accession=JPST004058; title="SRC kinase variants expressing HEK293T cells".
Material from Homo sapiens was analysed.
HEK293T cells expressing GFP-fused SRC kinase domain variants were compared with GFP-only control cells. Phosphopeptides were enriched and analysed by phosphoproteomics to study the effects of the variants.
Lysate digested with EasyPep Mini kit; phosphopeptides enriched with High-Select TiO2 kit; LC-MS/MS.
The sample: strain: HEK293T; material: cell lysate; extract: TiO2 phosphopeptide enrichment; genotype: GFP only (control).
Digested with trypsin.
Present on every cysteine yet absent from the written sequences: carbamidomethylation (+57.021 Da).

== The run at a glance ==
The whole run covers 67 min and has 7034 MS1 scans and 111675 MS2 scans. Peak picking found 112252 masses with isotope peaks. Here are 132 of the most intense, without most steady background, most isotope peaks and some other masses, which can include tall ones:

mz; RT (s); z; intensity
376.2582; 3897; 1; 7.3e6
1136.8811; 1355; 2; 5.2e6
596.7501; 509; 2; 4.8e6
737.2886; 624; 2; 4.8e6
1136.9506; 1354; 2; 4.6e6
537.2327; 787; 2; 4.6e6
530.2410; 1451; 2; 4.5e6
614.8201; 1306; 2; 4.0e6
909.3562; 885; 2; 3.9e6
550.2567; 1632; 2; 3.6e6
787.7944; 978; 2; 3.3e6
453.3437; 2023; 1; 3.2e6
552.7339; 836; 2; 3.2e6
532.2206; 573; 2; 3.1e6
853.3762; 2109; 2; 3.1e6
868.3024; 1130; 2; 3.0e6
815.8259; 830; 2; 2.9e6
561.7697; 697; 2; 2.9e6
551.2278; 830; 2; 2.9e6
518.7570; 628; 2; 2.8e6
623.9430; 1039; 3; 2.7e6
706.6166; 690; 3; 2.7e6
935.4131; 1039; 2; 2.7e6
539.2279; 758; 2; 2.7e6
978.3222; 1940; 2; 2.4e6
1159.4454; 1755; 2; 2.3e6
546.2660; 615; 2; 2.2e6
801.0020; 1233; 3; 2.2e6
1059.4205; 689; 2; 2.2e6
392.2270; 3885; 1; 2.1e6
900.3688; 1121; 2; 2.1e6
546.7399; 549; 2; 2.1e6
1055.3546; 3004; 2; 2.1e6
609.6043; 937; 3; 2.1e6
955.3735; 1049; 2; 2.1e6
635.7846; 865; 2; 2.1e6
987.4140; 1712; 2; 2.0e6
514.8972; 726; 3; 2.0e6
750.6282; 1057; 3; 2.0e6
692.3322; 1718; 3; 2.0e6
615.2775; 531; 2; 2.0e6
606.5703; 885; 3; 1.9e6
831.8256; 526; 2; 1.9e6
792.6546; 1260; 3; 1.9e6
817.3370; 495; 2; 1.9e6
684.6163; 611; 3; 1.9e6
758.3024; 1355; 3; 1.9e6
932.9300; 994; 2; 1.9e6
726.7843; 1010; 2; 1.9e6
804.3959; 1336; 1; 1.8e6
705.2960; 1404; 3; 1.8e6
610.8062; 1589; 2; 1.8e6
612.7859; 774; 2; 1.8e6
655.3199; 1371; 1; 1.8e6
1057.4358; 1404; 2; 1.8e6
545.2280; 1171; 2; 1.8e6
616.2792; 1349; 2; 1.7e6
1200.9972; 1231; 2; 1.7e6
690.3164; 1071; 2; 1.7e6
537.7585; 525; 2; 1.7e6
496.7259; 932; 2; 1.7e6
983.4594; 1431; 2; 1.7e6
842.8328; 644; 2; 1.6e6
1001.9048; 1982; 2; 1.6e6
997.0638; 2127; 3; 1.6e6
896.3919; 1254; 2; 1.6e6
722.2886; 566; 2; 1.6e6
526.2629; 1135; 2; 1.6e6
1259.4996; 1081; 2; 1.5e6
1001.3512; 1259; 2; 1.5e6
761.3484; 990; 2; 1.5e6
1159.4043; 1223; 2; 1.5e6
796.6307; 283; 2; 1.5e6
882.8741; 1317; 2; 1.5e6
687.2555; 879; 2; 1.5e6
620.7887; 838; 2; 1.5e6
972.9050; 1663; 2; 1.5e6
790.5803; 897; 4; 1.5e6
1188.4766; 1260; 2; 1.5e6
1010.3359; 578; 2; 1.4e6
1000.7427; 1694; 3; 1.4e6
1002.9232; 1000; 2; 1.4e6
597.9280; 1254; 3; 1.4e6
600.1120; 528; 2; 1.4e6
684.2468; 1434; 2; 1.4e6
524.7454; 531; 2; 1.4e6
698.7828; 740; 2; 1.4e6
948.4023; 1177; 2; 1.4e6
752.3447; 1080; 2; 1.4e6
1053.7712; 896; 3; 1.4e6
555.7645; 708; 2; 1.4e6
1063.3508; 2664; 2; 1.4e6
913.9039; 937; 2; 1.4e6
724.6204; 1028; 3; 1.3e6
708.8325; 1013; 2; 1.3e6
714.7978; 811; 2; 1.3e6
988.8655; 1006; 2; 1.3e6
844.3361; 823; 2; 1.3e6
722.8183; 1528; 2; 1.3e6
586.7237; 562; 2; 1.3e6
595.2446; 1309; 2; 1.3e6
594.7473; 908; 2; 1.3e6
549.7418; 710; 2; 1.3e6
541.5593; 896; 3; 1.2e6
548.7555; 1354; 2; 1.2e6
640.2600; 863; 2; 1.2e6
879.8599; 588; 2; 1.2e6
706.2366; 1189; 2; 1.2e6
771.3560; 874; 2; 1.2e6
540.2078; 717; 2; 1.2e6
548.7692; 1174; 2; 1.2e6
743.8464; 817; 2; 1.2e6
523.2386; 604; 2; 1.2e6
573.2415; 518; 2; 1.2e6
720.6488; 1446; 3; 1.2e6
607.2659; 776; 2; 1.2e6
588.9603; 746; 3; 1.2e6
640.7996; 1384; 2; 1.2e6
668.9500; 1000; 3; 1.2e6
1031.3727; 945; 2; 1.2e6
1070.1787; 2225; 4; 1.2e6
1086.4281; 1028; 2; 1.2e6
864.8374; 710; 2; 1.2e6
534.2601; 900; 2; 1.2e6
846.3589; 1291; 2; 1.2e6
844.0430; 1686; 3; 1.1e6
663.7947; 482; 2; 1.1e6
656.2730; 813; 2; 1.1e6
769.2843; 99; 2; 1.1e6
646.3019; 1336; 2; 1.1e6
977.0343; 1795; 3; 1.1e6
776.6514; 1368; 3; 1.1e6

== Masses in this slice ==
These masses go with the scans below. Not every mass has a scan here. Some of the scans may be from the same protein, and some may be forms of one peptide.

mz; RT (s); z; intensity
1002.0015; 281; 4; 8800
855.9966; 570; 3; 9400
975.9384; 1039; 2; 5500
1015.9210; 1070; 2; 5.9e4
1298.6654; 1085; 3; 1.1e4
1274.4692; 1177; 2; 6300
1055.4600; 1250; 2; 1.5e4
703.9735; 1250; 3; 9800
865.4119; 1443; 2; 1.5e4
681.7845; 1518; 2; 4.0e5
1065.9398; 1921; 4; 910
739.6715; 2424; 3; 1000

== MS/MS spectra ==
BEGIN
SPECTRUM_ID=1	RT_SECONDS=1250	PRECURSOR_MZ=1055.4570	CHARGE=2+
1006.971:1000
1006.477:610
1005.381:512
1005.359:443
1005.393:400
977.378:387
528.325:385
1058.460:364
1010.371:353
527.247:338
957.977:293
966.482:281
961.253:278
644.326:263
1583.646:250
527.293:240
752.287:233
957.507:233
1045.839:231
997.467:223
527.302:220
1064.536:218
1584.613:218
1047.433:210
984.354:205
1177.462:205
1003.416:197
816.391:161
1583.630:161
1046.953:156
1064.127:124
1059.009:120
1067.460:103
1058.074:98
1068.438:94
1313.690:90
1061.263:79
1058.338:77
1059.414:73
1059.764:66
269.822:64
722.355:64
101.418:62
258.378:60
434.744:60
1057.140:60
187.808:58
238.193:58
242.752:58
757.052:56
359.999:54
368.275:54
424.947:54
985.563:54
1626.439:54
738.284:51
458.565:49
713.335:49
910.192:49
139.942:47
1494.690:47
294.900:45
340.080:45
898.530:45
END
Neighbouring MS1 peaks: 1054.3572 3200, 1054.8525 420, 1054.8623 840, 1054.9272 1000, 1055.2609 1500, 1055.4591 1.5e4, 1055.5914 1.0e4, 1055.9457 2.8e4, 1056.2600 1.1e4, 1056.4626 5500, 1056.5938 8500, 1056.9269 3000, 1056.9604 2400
Candidate peptides: {"ASVASEVSTTSST[+79.9663]S[+79.9663]KPPTGR": "outside chance", "ASVASEVSTTSS[+79.9663]TS[+79.9663]KPPTGR": "outside chance", "ASVASEVSTTS[+79.9663]STS[+79.9663]KPPTGR": "outside chance"}
Too few site-determining ions to place the modification firmly.
Assignments for the leading candidate:
- 1006.971: precursor-H3PO4²⁺ 13C
- 1006.477: precursor-H3PO4²⁺
- 527.247: b6-H2O
- 644.326: b7
- 527.293: y5
- 1177.462: y10
- 1003.416: y8
- 1583.630: b15
- 1046.953: precursor-NH3²⁺
- 713.335: b8-H2O

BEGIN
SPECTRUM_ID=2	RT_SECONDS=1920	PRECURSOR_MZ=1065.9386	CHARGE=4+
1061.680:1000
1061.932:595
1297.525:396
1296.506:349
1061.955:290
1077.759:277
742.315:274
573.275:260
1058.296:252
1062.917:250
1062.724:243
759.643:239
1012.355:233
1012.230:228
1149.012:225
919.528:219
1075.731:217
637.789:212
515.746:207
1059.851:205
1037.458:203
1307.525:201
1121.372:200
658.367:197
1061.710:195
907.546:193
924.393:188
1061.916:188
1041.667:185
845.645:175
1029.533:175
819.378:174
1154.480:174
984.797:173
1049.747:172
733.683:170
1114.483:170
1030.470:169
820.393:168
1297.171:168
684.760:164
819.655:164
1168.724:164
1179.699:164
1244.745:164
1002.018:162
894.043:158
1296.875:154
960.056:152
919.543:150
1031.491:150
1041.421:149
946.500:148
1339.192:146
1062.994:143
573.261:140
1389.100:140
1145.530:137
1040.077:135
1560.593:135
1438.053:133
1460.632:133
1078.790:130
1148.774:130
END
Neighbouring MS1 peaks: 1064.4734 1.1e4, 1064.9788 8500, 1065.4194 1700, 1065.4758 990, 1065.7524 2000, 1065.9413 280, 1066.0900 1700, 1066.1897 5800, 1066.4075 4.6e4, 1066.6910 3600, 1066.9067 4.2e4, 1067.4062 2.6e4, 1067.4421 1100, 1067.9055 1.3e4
Candidate peptides: not identified

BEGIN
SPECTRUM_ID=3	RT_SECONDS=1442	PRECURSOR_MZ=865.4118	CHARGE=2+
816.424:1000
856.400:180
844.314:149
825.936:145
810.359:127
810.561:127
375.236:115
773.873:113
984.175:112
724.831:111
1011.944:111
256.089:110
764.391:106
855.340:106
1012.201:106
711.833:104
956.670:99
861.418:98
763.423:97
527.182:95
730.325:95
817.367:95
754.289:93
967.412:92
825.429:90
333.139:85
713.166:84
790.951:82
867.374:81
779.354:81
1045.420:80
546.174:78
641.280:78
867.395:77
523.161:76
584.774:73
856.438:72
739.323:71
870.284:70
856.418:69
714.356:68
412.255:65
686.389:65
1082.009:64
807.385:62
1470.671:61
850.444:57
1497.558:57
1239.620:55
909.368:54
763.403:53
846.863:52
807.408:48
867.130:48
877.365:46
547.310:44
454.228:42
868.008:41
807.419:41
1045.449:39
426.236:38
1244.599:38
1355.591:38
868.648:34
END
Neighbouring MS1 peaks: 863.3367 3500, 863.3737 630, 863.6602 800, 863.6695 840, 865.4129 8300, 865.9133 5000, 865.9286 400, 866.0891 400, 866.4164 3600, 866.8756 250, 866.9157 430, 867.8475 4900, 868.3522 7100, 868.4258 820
Candidate peptides: {"LGSLSARS[+79.9663]DSEATISR": "uncertain", "LGS[+79.9663]LSARSDSEATISR": "outside chance", "LGSLS[+79.9663]ARSDSEATISR": "outside chance"}
Too few site-determining ions to place the modification firmly.
Assignments for the leading candidate:
- 816.424: precursor-H3PO4²⁺
- 856.400: precursor-H2O²⁺
- 375.236: y3
- 967.412: b9
- 1045.420: y9
- 763.403: y7
- 547.310: y5
- 1355.591: b13

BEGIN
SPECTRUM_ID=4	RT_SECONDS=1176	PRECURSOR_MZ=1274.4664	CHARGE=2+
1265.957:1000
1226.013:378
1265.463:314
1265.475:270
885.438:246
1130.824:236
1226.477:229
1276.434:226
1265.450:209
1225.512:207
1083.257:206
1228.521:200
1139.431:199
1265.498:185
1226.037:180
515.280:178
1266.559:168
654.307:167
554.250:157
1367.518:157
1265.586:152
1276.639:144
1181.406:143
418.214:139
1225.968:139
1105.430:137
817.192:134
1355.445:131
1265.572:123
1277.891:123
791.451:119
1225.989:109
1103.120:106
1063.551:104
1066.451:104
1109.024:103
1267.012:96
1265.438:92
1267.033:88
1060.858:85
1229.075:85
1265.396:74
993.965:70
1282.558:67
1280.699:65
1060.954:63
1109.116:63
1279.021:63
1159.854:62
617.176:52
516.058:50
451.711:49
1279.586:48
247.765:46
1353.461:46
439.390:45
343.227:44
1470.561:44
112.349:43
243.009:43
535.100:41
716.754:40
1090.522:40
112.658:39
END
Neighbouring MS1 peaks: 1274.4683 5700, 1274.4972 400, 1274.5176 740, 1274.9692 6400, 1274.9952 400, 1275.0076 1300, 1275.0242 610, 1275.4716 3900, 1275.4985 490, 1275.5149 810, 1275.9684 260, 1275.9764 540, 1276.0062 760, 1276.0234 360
Candidate peptides: {"EEDEPEERS[+79.9663]GDET[+79.9663]PGSEVPGDK": "uncertain"}
Assignments:
- 1265.957: precursor-NH3²⁺
- 1265.463: precursor-H2O²⁺
- 885.438: y9
- 515.280: y5
- 1367.518: y13
- 1181.406: b9
- 1066.451: y10
- 1353.461: b11

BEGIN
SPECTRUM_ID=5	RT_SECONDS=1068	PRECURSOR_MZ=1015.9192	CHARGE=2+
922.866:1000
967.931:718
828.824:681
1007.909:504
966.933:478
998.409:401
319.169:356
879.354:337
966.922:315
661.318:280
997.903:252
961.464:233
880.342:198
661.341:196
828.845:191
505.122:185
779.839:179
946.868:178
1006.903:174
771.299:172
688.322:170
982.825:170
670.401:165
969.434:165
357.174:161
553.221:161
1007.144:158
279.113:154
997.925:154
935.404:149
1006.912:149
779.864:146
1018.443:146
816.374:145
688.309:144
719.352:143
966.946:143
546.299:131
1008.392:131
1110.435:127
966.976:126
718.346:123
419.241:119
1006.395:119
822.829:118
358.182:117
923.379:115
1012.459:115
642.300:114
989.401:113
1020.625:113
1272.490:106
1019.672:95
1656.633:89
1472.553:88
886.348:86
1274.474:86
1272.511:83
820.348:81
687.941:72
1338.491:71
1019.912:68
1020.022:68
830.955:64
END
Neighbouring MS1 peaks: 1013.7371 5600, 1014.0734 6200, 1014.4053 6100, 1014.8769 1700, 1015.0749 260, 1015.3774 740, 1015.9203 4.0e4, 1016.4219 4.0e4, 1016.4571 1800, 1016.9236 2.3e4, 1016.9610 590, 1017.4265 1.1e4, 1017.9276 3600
Candidate peptides: {"SVSTPSEAGSQDS[+79.9663]GDGAVGSR": "probable", "SVSTPSEAGS[+79.9663]QDSGDGAVGSR": "outside chance"}
Too few site-determining ions to place the modification firmly.
Assignments for the leading candidate:
- 922.866: y19²⁺
- 828.824: y17²⁺
- 966.933: precursor-H3PO4²⁺
- 319.169: y3
- 879.354: y18²⁺
- 661.318: y7
- 779.839: y17-H3PO4²⁺
- 771.299: y16-H2O²⁺
- 357.174: b4-H2O
- 1006.912: precursor-H2O²⁺
- 816.374: b9
- 688.309: b7
- 546.299: y6
- 1110.435: y11-H2O
- 718.346: y8
- 1272.490: y13
- 1656.633: y17
- 1472.553: y15
- 1272.511: b14-H3PO4

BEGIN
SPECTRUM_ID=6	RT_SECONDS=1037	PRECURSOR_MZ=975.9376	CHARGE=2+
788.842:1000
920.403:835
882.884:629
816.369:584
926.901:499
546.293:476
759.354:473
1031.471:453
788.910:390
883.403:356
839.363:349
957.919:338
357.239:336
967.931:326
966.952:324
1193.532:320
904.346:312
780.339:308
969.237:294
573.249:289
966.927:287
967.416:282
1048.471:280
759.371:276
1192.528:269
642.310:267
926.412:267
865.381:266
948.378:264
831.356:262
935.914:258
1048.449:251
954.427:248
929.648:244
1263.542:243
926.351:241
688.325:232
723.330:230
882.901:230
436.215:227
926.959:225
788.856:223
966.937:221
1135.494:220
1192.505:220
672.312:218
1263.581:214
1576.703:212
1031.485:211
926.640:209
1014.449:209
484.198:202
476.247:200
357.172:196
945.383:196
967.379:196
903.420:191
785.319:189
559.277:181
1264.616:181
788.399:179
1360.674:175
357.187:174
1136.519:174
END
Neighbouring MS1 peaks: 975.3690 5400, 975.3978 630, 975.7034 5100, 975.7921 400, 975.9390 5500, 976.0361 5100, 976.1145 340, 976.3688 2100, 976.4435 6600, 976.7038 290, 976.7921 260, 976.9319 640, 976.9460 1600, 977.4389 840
Against scan 5, this peptide measures about 79.96 Da lighter. Recurring here: that scan's b7, b9 and y6. Moved by the same mass, divided by the ion's charge: scan 5's y13 to 1192.528, y17 to 1576.703, y17²⁺ to 788.842, y18²⁺ to 839.363, y19²⁺ to 882.884.
Candidate peptides: {"SVSTPSEAGSQDSGDGAVGSR": "secure"}
Assignments:
- 788.842: y17²⁺
- 920.403: y10
- 882.884: y19²⁺
- 816.369: b9
- 546.293: y6
- 759.354: b8
- 1031.471: b11
- 839.363: y18²⁺
- 1193.532: y13 13C
- 780.339: y17-NH3²⁺
- 966.927: precursor-H2O²⁺
- 967.416: precursor-NH3²⁺
- 1048.471: y11
- 1192.528: y13
- 1263.542: y14
- 688.325: b7
- 1135.494: y12
- 1576.703: y17
- 1014.449: b11-NH3
- 357.172: b4-H2O
- 903.420: b10
- 559.277: b6

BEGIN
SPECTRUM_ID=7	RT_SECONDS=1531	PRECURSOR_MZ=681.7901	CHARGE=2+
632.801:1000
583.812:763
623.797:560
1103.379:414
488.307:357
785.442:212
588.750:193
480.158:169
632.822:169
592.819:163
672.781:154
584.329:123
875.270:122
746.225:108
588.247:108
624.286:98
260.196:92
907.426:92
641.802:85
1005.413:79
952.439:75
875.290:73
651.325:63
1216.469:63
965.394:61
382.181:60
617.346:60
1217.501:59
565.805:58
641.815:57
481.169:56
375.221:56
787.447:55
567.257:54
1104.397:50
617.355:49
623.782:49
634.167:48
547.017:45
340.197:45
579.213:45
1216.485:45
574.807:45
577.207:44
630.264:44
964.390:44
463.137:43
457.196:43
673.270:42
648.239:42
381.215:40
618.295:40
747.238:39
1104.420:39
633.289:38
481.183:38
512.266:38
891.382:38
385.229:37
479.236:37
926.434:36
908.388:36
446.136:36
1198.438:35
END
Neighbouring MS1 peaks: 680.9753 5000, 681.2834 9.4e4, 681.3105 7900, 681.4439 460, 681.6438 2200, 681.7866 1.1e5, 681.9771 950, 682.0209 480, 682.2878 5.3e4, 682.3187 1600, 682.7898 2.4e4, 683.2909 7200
Candidate peptides: {"RSS[+79.9663]S[+79.9663]PAELDLK": "uncertain", "RS[+79.9663]SS[+79.9663]PAELDLK": "uncertain"}
Too few site-determining ions to place the modification firmly.
Assignments for the leading candidate:
- 632.801: precursor-H3PO4²⁺
- 1103.379: b9
- 488.307: y4
- 785.442: y7
- 480.158: b4-H3PO4
- 672.781: precursor-H2O²⁺
- 875.270: b7
- 746.225: b6
- 260.196: y2
- 1005.413: b9-H3PO4
- 952.439: y8
- 1216.469: b10
- 617.346: y5
- 375.221: y3
- 577.207: b5-H3PO4
- 673.270: precursor-NH3²⁺

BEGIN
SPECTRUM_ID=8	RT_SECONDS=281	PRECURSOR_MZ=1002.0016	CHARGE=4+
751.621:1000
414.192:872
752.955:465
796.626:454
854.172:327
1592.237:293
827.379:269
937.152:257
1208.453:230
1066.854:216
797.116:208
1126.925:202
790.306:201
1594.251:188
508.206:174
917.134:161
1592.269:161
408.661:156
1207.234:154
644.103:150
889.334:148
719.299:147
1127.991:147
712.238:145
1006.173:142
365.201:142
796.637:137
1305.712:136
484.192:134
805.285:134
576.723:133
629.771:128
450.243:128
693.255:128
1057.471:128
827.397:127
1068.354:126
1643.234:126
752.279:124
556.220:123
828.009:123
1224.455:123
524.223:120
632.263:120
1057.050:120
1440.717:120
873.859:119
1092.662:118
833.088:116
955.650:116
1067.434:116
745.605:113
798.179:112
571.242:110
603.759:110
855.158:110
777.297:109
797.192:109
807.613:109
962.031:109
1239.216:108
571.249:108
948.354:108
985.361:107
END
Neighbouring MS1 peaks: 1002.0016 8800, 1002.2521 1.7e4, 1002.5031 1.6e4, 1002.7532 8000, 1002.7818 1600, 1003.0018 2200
Candidate peptides: no confident match

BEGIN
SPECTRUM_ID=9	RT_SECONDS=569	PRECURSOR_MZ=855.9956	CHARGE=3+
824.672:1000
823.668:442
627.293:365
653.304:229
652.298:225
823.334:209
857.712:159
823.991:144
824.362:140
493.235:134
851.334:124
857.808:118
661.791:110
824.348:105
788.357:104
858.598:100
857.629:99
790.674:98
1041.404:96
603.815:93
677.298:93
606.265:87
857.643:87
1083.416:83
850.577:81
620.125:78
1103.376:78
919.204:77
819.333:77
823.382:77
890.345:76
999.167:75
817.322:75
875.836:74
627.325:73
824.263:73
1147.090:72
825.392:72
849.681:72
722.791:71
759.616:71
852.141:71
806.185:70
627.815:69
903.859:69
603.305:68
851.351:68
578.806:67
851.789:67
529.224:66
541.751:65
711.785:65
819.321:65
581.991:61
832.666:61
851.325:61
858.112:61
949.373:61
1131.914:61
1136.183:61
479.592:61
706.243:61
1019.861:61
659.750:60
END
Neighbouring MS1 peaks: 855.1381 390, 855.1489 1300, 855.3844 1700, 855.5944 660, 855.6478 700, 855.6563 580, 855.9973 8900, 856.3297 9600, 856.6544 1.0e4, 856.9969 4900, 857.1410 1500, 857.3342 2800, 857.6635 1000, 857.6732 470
Candidate peptides: {"AAEEQGDDQDS[+79.9663]EKS[+79.9663]KPAGSDGER": "probable"}
Assignments:
- 823.668: precursor-H3PO4³⁺ 13C
- 823.334: precursor-H3PO4³⁺
- 493.235: y10-H3PO4²⁺
- 661.791: y12-H2O²⁺
- 788.357: y8
- 606.265: y11²⁺
- 1083.416: y19²⁺
- 1103.376: b20²⁺
- 875.836: y15²⁺
- 529.224: b5
- 1131.914: b21²⁺

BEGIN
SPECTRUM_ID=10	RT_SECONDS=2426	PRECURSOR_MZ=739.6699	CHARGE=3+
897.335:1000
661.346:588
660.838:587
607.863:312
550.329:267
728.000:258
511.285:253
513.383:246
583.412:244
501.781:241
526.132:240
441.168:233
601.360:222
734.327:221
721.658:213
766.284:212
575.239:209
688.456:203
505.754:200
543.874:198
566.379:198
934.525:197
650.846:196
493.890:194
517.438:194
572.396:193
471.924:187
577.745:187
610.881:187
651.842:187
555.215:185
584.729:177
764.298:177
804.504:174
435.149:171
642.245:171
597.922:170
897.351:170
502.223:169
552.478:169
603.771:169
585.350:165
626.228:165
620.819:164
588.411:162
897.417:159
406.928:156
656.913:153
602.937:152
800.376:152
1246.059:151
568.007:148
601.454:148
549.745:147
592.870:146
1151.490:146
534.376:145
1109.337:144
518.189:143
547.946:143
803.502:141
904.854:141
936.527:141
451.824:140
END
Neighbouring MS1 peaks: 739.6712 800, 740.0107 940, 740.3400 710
Candidate peptides: {"ERSES[+79.9663]LDPDSSMDTTLILK": "uncertain", "ERS[+79.9663]ESLDPDSSMDTTLILK": "outside chance"}
Too few site-determining ions to place the modification firmly.
Assignments for the leading candidate:
- 897.335: b7
- 661.346: y12²⁺ 13C
- 660.838: y12²⁺
- 511.285: y9²⁺
- 688.456: y6
- 934.525: y8
- 651.842: y12-H2O²⁺
- 555.215: b9²⁺
- 764.298: b6-H2O
- 642.245: b11²⁺
- 502.223: b4
- 549.745: b10-H3PO4²⁺
- 518.189: int(PDSSM)
- 803.502: y7

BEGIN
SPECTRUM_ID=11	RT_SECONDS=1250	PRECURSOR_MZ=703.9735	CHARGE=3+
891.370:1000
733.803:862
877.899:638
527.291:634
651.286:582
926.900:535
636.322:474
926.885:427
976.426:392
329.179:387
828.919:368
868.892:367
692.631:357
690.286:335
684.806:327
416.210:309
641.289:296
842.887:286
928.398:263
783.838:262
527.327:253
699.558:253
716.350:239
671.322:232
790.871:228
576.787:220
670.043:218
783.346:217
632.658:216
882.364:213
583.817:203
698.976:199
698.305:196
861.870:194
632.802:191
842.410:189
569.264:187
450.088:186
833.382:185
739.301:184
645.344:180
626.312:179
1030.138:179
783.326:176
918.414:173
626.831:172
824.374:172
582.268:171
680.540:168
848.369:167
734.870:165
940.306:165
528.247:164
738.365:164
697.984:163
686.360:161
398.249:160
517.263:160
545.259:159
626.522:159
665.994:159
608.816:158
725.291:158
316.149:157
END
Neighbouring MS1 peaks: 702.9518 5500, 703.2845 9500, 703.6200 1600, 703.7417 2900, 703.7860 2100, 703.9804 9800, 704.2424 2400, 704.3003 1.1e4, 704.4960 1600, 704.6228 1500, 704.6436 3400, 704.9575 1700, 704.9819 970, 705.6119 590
Candidate peptides: {"ASVASEVSTTS[+79.9663]STS[+79.9663]KPPTGR": "outside chance", "ASVASEVSTTSS[+79.9663]TS[+79.9663]KPPTGR": "outside chance", "ASVASEVST[+79.9663]TSSTS[+79.9663]KPPTGR": "outside chance", "ASVASEVST[+79.9663]TS[+79.9663]STSKPPTGR": "outside chance"}
Too few site-determining ions to place the modification firmly.
Assignments for the leading candidate:
- 891.370: y16²⁺
- 733.803: y13²⁺
- 877.899: y17-H3PO4²⁺
- 527.291: y5
- 651.286: y18³⁺
- 926.885: y17²⁺
- 976.426: y18²⁺
- 329.179: b4
- 690.286: y12²⁺
- 684.806: y13-H3PO4²⁺
- 416.210: b5
- 641.289: y12-H3PO4²⁺
- 671.322: precursor-H3PO4³⁺
- 882.364: y16-H2O²⁺
- 698.305: precursor-NH3³⁺
- 626.312: b7-H2O
- 783.326: y14²⁺
- 697.984: precursor-H2O³⁺
- 517.263: a6
- 545.259: b6
- 725.291: y13-NH3²⁺
- 316.149: int(SEV)

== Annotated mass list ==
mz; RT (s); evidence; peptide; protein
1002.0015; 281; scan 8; unknown; -
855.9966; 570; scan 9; AAEEQGDDQDS[+79.9663]EKS[+79.9663]KPAGSDGER; HNRNPUL2
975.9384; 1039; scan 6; SVSTPSEAGSQDSGDGAVGSR; DYNC1I2
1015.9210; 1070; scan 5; SVSTPSEAGSQDS[+79.9663]GDGAVGSR (site uncertain); DYNC1I2
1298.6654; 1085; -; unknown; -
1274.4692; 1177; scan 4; EEDEPEERS[+79.9663]GDET[+79.9663]PGSEVPGDK (uncertain); HNRNPUL2, if the peptide is right
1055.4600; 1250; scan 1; ASVASEVSTTSST[+79.9663]S[+79.9663]KPPTGR (only a guess); CEP170, if the peptide is right
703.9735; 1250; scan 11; ASVASEVSTTS[+79.9663]STS[+79.9663]KPPTGR (only a guess); CEP170, if the peptide is right
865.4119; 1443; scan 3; LGSLSARS[+79.9663]DSEATISR (site uncertain); CEP170
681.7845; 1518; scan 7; RSS[+79.9663]S[+79.9663]PAELDLK (site uncertain); RALGAPA2
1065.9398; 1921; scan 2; unknown; -
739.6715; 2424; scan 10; ERSES[+79.9663]LDPDSSMDTTLILK (site uncertain); CEP170

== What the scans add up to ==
- Scans 3 and 10: 2 peptides of Centrosomal protein of 170 kDa (CEP170, Q5SW79). These scans cover residues 877-895 and 1158-1173 of its 1584 residues. Scans 1 and 11 may belong here too.